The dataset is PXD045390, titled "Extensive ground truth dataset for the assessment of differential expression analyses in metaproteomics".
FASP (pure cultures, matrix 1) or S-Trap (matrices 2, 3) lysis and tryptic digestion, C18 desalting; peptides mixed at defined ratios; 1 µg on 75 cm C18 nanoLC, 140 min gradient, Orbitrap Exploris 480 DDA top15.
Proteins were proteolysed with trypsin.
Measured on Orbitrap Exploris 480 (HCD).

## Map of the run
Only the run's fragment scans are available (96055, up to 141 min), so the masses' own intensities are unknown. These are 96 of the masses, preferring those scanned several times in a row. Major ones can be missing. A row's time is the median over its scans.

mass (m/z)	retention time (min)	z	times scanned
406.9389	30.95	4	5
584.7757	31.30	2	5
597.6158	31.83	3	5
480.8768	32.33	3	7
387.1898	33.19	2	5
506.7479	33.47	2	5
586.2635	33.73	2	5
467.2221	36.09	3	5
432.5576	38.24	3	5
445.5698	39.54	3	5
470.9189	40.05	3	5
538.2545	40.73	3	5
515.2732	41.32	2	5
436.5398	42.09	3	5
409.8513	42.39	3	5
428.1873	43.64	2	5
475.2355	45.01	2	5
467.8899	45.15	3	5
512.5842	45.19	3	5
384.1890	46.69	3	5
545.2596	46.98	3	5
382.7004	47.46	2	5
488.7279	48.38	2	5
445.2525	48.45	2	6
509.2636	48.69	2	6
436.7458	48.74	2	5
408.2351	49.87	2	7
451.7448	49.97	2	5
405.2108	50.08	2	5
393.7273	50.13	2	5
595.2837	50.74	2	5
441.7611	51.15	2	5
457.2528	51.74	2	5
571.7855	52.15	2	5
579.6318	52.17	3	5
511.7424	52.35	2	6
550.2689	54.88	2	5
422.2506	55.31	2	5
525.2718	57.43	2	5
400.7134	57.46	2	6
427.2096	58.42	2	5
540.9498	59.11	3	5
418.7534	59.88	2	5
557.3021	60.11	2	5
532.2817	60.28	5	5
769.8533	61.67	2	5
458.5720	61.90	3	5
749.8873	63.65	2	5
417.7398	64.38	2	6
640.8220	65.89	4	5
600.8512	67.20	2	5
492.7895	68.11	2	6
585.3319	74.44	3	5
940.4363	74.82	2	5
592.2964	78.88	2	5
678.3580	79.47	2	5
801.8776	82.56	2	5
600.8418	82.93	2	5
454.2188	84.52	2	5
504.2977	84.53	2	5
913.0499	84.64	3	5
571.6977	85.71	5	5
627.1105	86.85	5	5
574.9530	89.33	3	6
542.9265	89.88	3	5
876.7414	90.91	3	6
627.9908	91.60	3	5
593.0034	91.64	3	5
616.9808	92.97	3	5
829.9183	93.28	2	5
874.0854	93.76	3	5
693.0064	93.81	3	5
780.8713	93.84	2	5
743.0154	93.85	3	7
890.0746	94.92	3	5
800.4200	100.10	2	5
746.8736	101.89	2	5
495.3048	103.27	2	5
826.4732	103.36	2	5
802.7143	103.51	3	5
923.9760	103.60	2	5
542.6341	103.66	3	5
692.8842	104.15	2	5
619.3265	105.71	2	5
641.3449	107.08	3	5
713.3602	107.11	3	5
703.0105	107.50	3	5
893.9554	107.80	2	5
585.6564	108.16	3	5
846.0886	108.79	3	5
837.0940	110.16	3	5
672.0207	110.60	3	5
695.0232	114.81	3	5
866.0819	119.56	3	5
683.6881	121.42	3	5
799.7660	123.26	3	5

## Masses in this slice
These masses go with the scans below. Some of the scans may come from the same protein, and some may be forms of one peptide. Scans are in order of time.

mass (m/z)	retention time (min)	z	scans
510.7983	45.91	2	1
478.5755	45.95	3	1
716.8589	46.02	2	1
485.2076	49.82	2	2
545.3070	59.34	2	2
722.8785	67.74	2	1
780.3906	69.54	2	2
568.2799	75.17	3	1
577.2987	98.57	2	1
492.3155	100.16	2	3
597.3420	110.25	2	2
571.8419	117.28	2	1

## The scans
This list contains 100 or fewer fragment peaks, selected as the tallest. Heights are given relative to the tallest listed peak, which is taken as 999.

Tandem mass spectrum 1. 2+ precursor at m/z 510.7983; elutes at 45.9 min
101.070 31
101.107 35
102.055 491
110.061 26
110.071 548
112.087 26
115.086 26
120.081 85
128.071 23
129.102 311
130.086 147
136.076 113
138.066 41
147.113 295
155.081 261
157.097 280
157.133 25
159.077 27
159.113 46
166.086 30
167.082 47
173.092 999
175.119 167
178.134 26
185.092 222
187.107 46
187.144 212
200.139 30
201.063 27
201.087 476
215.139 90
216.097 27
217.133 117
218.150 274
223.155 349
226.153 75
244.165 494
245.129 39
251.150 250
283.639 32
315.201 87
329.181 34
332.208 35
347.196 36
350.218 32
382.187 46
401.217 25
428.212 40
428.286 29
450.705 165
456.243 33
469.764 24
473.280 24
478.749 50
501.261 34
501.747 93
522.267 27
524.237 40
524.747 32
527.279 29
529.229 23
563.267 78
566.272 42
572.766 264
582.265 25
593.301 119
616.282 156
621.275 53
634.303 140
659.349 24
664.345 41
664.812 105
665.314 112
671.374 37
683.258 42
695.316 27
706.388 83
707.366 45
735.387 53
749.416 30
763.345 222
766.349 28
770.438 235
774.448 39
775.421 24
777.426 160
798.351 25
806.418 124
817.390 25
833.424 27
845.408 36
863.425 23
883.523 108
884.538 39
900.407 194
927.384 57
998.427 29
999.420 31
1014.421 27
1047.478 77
Top hit: HIVNELAPK
P(correct): 99%
Protein: ATP-binding component of ABC transporter (pRL120356, Q1M4A4, Rhizobium johnstonii)
Fragment ions: 101.11 = immonium K, 102.06 = immonium E, 110.07 = immonium H, 129.10 = y1-H2O, 130.09 = y1-NH3, 147.11 = y1, 223.16 = a2, 226.15 = y2-H2O, 244.17 = y2, 251.15 = b2, 315.20 = y3, 332.21 = b3-H2O, 350.22 = b3, 428.21 = NELA internal, 428.29 = y4, 456.24 = IVNE internal, 593.30 = b5, 671.37 = y6, 706.39 = b6, 770.44 = y7, 777.43 = b7, 883.52 = y8
Likely also present: AEPSPFHEASEEAK (3+), giving 201.09 = b2, 218.15 = y2, 563.27 = y5, 634.30 = y6, 763.35 = y7, 766.35 = b7, 900.41 = y8, 1047.48 = y9

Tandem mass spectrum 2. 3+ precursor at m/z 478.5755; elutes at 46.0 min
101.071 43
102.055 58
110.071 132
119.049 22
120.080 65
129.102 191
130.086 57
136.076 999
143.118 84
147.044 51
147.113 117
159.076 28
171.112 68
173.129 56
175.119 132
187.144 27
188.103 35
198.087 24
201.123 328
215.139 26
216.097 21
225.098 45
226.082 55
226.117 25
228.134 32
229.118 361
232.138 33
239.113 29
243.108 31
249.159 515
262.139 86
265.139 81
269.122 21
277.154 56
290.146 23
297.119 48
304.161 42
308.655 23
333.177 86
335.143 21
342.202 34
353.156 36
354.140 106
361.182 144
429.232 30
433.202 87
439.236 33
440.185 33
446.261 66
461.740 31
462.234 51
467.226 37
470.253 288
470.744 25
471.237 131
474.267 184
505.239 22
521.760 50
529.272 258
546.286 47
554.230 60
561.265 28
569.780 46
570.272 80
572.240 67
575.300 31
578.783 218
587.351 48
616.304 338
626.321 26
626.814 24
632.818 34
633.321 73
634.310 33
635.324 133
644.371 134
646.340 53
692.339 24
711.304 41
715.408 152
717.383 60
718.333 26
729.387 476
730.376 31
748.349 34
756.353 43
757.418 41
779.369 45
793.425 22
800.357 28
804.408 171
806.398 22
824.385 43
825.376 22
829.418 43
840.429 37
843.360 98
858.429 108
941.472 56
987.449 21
Top hit: YINTHSAAEIADK selected as M+1
P(correct): 99%
Protein: Substrate-binding component of ABC transporter (pRL120671, Q1M3E5, Rhizobium johnstonii)
Fragment ions: 102.06 = immonium E, 110.07 = immonium H, 129.10 = y1-H2O, 130.09 = y1-NH3, 136.08 = immonium Y, 147.11 = y1, 249.16 = a2, 262.14 = y2, 277.15 = b2, 333.18 = y3, 335.14 = NTH-H2O internal, 353.16 = NTH internal, 429.23 = y4-NH3, 440.19 = NTHS internal, 446.26 = y4, 462.23 = y9-H2O^2+, 471.24 = y9^2+, 521.76 = y10^2+, 569.78 = y11-H2O^2+, 570.27 = y11-NH3^2+, 575.30 = y5, 578.78 = y11^2+, 626.32 = y12-H2O^2+, 626.81 = y12-NH3^2+, 635.32 = y12^2+, 646.34 = y6, 717.38 = y7, 804.41 = y8, 941.47 = y9, 987.45 = b9

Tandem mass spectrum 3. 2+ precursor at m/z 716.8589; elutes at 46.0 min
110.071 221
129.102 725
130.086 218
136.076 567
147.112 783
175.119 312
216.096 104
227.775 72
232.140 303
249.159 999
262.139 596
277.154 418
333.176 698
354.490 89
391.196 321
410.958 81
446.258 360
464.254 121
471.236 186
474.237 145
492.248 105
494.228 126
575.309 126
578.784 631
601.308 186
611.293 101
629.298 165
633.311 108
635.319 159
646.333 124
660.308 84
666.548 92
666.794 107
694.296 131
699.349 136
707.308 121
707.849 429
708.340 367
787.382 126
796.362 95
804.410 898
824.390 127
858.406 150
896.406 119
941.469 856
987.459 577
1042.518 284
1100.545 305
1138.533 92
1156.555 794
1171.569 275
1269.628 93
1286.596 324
Top hit: YINTHSAAEIADK
P(correct): 99%
Protein: Substrate-binding component of ABC transporter (pRL120671, Q1M3E5, Rhizobium johnstonii)
Fragment ions: 110.07 = immonium H, 129.10 = y1-H2O, 130.09 = y1-NH3, 136.08 = immonium Y, 147.11 = y1, 216.10 = NT internal, 249.16 = a2, 262.14 = y2, 277.15 = b2, 333.18 = y3, 391.20 = b3, 446.26 = y4, 471.24 = y9^2+, 474.24 = b4-H2O, 492.25 = b4, 494.23 = b9^2+, 575.31 = y5, 578.78 = y11^2+, 601.31 = a5, 611.29 = b5-H2O, 629.30 = b5, 635.32 = y12^2+, 646.33 = y6, 707.85 = precursor-H2O^2+, 708.34 = precursor-NH3^2+, 787.38 = b7, 804.41 = y8, 858.41 = b8, 941.47 = y9, 987.46 = b9, 1042.52 = y10, 1100.55 = b10, 1138.53 = y11-H2O, 1156.56 = y11, 1171.57 = b11, 1269.63 = y12, 1286.60 = b12

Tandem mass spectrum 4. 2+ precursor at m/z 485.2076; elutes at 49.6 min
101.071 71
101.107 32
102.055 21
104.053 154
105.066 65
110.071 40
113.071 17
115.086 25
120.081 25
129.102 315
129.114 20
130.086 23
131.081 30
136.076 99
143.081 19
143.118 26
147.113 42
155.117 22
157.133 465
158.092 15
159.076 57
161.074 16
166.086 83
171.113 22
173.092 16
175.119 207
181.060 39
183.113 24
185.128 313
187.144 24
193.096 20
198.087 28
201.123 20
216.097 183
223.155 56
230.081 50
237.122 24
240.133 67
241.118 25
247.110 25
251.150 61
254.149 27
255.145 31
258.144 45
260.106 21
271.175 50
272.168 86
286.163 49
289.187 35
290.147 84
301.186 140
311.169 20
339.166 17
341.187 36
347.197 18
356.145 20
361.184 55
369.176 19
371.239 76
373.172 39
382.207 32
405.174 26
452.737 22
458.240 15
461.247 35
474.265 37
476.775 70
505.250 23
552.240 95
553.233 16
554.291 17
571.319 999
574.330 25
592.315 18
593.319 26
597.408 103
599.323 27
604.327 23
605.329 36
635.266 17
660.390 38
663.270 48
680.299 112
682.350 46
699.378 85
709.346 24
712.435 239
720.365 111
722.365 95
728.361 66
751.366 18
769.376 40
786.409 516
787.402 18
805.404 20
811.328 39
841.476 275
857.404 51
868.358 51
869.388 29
Top hit: TGMQFDDR
P(correct): 90%
Protein: Conserved hypothetical exported protein (RL4562, Q1MAJ2, Rhizobium johnstonii)
Fragment ions: 101.07 = immonium Q, 104.05 = immonium M, 120.08 = immonium F, 129.11 = immonium R, 131.08 = a2, 158.09 = y1-NH3, 159.08 = b2, 175.12 = y1, 290.15 = y2, 405.17 = y3, 552.24 = y4, 663.27 = y5-NH3, 680.30 = y5, 811.33 = y6, 868.36 = y7
Likely also present: KEDLLVPR (2+), giving 258.14 = b2, 371.24 = y3, 373.17 = b3, 597.41 = y5, 712.44 = y6, 841.48 = y7

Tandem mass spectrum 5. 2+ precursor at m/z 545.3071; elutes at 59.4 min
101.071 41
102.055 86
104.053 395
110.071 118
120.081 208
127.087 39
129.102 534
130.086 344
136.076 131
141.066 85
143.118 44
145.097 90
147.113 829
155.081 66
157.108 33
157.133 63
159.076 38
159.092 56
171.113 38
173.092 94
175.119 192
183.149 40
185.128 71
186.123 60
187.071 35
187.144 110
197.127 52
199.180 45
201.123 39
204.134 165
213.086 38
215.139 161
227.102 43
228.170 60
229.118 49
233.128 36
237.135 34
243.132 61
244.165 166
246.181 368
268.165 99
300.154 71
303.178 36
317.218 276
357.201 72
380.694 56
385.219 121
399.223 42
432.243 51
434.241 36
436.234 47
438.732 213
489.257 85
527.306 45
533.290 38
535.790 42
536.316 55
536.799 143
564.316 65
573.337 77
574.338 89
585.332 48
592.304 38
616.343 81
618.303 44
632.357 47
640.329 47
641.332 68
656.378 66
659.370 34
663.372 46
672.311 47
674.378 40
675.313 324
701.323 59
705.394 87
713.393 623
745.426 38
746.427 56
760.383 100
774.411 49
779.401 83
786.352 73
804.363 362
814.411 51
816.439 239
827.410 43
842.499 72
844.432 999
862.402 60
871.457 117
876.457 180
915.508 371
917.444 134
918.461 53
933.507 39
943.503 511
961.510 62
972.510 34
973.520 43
Top hit: RIDLSAGMVK
P(correct): 99%
Protein: Conserved hypothetical exported protein (RL4562, Q1MAJ2, Rhizobium johnstonii)
Fragment ions: 104.05 = immonium M, 129.10 = y1-H2O, 130.09 = y1-NH3, 141.07 = SA-H2O internal, 147.11 = y1, 159.08 = SA internal, 201.12 = LS internal, 228.17 = y2-H2O, 229.12 = ID internal, 246.18 = y2, 357.20 = b7^2+, 385.22 = b3, 434.24 = y4, 536.80 = precursor-NH3^2+, 585.33 = b5, 656.38 = b6, 705.39 = y7, 713.39 = b7, 816.44 = a8, 827.41 = b8-NH3, 844.43 = b8, 915.51 = a9, 933.51 = y9, 943.50 = b9

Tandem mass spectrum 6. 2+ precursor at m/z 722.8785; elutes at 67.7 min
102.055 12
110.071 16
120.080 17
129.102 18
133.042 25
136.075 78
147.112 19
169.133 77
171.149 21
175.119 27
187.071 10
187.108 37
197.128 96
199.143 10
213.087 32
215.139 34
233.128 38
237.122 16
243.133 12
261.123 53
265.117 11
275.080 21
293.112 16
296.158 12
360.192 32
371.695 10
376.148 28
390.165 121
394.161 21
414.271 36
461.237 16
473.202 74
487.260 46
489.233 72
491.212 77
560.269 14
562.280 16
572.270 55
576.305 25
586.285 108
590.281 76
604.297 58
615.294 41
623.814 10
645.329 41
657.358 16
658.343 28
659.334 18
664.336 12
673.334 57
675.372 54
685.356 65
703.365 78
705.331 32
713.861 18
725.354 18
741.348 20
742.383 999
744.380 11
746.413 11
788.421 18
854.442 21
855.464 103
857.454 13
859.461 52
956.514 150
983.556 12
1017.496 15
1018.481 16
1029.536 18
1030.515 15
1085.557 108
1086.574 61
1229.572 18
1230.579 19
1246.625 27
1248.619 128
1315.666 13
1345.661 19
Top hit: VPYETIPGTPQSR
P(correct): 99%
Protein: Conserved hypothetical exported protein (RL4562, Q1MAJ2, Rhizobium johnstonii)
Fragment ions: 102.06 = immonium E, 136.08 = immonium Y, 169.13 = a2, 175.12 = y1, 197.13 = b2, 215.14 = TI internal, 233.13 = PY-CO internal, 261.12 = PY internal, 265.12 = YE-CO internal, 293.11 = YE internal, 360.19 = b3, 371.70 = y7^2+, 376.15 = YET-H2O internal, 390.17 = PYE internal, 394.16 = YET internal, 461.24 = a4, 487.26 = y4, 489.23 = b4, 491.21 = PYET internal, 572.27 = b5-H2O, 590.28 = b5, 604.30 = PYETI internal, 645.33 = y6, 664.34 = y12-H2O^2+, 673.33 = y12^2+, 675.37 = a6, 685.36 = b6-H2O, 703.37 = b6, 713.86 = precursor-H2O^2+, 725.35 = y7-NH3, 742.38 = y7, 855.46 = y8, 956.51 = y9, 1085.56 = y10, 1248.62 = y11, 1345.66 = y12

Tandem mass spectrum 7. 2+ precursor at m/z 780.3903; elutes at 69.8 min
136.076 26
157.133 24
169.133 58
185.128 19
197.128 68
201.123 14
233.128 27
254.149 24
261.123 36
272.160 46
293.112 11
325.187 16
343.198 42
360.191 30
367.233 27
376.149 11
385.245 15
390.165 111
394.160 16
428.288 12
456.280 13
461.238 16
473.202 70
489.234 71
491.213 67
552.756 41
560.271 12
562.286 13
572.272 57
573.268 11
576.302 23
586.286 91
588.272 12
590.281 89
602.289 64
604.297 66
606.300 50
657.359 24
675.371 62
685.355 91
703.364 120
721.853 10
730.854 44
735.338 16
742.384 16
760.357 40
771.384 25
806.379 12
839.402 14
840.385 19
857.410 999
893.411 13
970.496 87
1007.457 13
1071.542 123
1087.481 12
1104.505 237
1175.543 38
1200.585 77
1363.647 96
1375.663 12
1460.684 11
Relative to scan 6, this peptide measures about 115.02 Da heavier. Recurring here: that scan's b2, b3, b4, b5 and b6. Shifted by that mass: scan 6's y4 to 602.29 (y5 here), y6 to 760.36 (y7 here), y7 to 857.41 (y8 here), y8 to 970.50 (y9 here), y9 to 1071.54 (y10 here).
Top hit: VPYETIPGTPQSRD
P(correct): 99%
Protein: Conserved hypothetical exported protein (RL4562, Q1MAJ2, Rhizobium johnstonii)
Fragment ions: 136.08 = immonium Y, 169.13 = a2, 197.13 = b2, 233.13 = PY-CO internal, 261.12 = PY internal, 293.11 = YE internal, 360.19 = b3, 376.15 = YET-H2O internal, 390.17 = PYE internal, 394.16 = YET internal, 461.24 = a4, 489.23 = b4, 491.21 = PYET internal, 562.29 = a5, 572.27 = b5-H2O, 590.28 = b5, 602.29 = y5, 604.30 = PYETI internal, 675.37 = a6, 685.36 = b6-H2O, 703.36 = b6, 721.85 = y13-H2O^2+, 730.85 = y13^2+, 760.36 = y7, 771.38 = precursor-H2O^2+, 839.40 = y8-H2O, 840.39 = y8-NH3, 857.41 = y8, 970.50 = y9, 1071.54 = y10, 1200.59 = y11, 1363.65 = y12
Likely also present: AISLAPNSAEPYNGR (2+), giving 185.13 = b2, 272.16 = b3, 385.25 = b4, 456.28 = b5, 606.30 = y5, 735.34 = y6, 806.38 = y7, 893.41 = y8, 1007.46 = y9, 1104.51 = y10, 1175.54 = y11, 1375.66 = y13

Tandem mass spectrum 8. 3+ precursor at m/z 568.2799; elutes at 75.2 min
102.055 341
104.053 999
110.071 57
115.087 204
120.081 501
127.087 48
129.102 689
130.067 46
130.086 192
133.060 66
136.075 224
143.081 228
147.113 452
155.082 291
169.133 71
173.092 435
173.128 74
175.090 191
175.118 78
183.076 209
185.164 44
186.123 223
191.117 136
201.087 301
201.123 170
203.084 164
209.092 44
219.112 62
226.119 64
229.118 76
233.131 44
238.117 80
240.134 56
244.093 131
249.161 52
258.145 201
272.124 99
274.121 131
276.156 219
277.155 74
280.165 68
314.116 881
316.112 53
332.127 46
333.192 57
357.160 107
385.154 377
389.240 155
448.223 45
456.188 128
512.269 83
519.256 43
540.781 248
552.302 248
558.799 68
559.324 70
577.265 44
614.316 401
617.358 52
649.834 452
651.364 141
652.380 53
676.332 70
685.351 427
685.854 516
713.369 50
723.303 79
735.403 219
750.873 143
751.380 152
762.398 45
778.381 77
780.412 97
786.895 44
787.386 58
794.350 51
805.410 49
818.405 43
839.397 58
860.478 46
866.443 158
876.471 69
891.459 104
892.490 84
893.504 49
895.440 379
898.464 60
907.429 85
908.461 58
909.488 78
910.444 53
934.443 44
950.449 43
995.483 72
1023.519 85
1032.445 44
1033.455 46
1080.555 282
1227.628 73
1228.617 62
Top hit: unknown
Some peaks fit a peptide that may have been co-isolated: EAMAAFGKDEVYLEK (3+), giving 147.11 = y1, 201.09 = b2, 276.16 = y2, 332.13 = b3, 389.24 = y3, 552.30 = y4, 780.41 = y6, 895.44 = y7, 1080.56 = y9, 1227.63 = y10

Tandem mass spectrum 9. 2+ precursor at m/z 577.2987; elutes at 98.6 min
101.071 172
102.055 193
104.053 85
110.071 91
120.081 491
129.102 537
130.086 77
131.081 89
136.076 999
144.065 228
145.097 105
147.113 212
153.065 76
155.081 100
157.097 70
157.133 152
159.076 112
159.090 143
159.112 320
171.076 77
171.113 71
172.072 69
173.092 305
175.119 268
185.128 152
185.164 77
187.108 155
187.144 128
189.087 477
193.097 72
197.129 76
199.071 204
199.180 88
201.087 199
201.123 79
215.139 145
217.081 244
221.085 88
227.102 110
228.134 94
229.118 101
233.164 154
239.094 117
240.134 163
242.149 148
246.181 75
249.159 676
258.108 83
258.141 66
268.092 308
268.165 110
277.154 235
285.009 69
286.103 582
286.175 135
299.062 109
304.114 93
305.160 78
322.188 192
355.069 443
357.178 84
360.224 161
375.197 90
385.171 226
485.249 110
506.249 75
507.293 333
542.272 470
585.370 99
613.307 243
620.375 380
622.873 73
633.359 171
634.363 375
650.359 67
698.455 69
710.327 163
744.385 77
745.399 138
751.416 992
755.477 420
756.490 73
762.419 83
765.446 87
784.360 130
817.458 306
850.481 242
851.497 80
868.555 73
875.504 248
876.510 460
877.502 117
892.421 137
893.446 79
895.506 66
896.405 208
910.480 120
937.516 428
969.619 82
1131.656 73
Top hit: DTSVMIFNVK
P(correct): 99%
Protein: Conserved hypothetical exported protein (RL4562, Q1MAJ2, Rhizobium johnstonii)
Fragment ions: 104.05 = immonium M, 120.08 = immonium F, 129.10 = y1-H2O, 130.09 = y1-NH3, 147.11 = y1, 189.09 = a2, 199.07 = b2-H2O, 217.08 = b2, 246.18 = y2, 286.10 = b3-H2O, 304.11 = b3, 360.22 = y3, 385.17 = b4-H2O, 507.29 = y4, 620.38 = y5, 751.42 = y6, 850.48 = y7, 937.52 = y8
Likely also present: LATIGLVTPLR (2+), giving 175.12 = y1, 185.13 = b2, 286.18 = b3, 585.37 = y5, 698.46 = y6, 755.48 = y7, 868.56 = y8

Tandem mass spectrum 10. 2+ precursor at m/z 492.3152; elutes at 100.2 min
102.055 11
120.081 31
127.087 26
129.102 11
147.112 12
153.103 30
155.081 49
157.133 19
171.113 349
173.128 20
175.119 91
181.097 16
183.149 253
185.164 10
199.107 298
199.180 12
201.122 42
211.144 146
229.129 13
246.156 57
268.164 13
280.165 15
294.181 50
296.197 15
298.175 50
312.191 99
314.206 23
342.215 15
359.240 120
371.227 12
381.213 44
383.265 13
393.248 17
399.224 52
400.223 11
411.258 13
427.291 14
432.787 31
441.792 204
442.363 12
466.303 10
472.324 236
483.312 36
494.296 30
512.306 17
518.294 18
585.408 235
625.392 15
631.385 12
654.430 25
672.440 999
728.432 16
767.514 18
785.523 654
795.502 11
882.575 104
Top hit: TPLSLLLAR
P(correct): 99%
Protein: Conserved hypothetical exported protein (RL4562, Q1MAJ2, Rhizobium johnstonii)
Fragment ions: 171.11 = a2, 173.13 = LS-CO internal, 175.12 = y1, 181.10 = b2-H2O, 183.15 = PL-CO internal, 199.11 = b2, 201.12 = LS internal, 211.14 = PL internal, 229.13 = y2-NH3, 246.16 = y2, 280.17 = PLS-H2O internal, 294.18 = b3-H2O, 296.20 = LSL-H2O internal, 298.18 = PLS internal, 312.19 = b3, 314.21 = LSL internal, 342.22 = y3-NH3, 359.24 = y3, 371.23 = a4, 381.21 = b4-H2O, 399.22 = b4, 411.26 = PLSL internal, 427.29 = LSLL internal, 432.79 = y8-H2O^2+, 441.79 = y8^2+, 472.32 = y4, 483.31 = precursor-H2O^2+, 494.30 = b5-H2O, 512.31 = b5, 585.41 = y5, 625.39 = b6, 654.43 = y6-H2O, 672.44 = y6, 767.51 = y7-H2O, 785.52 = y7, 882.58 = y8

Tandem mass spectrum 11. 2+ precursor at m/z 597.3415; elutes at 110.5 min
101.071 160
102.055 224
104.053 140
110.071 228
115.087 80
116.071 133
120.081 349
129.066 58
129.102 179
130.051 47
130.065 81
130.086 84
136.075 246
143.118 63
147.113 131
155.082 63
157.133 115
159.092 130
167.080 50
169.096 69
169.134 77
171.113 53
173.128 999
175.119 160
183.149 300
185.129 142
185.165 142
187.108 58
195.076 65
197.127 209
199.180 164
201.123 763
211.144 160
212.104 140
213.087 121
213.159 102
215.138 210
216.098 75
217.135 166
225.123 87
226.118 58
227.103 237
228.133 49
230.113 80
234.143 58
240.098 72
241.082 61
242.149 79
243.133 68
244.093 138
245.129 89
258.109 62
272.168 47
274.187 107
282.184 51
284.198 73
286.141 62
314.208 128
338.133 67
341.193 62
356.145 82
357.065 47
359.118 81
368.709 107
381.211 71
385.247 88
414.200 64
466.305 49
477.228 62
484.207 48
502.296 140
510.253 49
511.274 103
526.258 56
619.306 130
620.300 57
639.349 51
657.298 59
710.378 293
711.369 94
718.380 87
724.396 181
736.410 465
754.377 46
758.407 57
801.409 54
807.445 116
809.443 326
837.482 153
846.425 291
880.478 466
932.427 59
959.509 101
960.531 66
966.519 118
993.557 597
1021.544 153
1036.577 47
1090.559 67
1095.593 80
Top hit: TVLAVLSEFSK
P(correct): 99%
Protein: Substrate-binding component of ABC transporter (pRL120671, Q1M3E5, Rhizobium johnstonii)
Fragment ions: 102.06 = immonium E, 120.08 = immonium F, 129.10 = y1-H2O, 130.09 = y1-NH3, 147.11 = y1, 173.13 = a2, 201.12 = b2, 234.14 = y2, 284.20 = VLA internal, 314.21 = b3, 381.21 = y3, 385.25 = b4, 466.31 = b5-H2O, 510.25 = y4, 710.38 = y6, 809.44 = y7, 880.48 = y8, 960.53 = b9, 993.56 = y9

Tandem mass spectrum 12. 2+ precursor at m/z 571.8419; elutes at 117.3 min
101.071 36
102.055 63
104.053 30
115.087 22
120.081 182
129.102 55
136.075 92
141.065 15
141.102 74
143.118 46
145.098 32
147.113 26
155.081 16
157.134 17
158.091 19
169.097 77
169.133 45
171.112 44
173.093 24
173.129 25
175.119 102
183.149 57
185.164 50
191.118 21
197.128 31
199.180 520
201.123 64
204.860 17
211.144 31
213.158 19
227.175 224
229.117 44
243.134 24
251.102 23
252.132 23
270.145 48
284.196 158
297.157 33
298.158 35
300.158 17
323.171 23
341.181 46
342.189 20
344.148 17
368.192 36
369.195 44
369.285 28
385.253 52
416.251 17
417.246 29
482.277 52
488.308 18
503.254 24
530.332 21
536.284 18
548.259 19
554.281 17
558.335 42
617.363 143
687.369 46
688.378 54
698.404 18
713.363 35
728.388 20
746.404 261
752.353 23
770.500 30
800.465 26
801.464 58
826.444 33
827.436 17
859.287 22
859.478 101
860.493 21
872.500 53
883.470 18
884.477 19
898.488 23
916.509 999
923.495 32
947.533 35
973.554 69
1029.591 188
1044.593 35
Top hit: ILGLESLLER
P(correct): 99%
Protein: ATP-binding component of ABC transporter (pRL120356, Q1M4A4, Rhizobium johnstonii)
Fragment ions: 102.06 = immonium E, 143.12 = LG-CO internal, 158.09 = y1-NH3, 171.11 = LG internal, 173.13 = SL-CO internal, 175.12 = y1, 199.18 = a2, 201.12 = SL internal, 227.18 = b2, 243.13 = LE internal, 284.20 = b3, 417.25 = y3, 530.33 = y4, 617.36 = y5, 728.39 = y6-H2O, 746.40 = y6, 916.51 = y8, 1029.59 = y9

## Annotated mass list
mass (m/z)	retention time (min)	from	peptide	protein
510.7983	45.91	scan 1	HIVNELAPK	ATP-binding component of ABC transporter (Q1M4A4)
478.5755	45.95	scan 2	YINTHSAAEIADK selected as M+1	Substrate-binding component of ABC transporter (Q1M3E5)
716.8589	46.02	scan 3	YINTHSAAEIADK	Substrate-binding component of ABC transporter (Q1M3E5)
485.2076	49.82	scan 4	TGMQFDDR	Conserved hypothetical exported protein (Q1MAJ2)
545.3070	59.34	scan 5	RIDLSAGMVK	Conserved hypothetical exported protein (Q1MAJ2)
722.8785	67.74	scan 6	VPYETIPGTPQSR	Conserved hypothetical exported protein (Q1MAJ2)
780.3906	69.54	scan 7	VPYETIPGTPQSRD	Conserved hypothetical exported protein (Q1MAJ2)
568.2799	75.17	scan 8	unknown	-
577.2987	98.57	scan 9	DTSVMIFNVK	Conserved hypothetical exported protein (Q1MAJ2)
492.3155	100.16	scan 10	TPLSLLLAR	Conserved hypothetical exported protein (Q1MAJ2)
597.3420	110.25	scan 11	TVLAVLSEFSK	Substrate-binding component of ABC transporter (Q1M3E5)
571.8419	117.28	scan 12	ILGLESLLER	ATP-binding component of ABC transporter (Q1M4A4)

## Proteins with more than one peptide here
- Scans 1 and 12: 2 peptides of ATP-binding component of ABC transporter (pRL120356, Q1M4A4, Rhizobium johnstonii). These scans cover residues 65-73 and 120-129 of its 353 residues.
- Scans 2, 3 and 11: 2 peptides of Substrate-binding component of ABC transporter (pRL120671, Q1M3E5, Rhizobium johnstonii). These scans cover residues 256-268 and 305-315 of its 337 residues.
- Scans 4, 5, 6, 7, 9 and 10: 6 peptides of Conserved hypothetical exported protein (RL4562, Q1MAJ2, Rhizobium johnstonii). These scans cover residues 123-141, 188-205 and 209-222 of its 222 residues.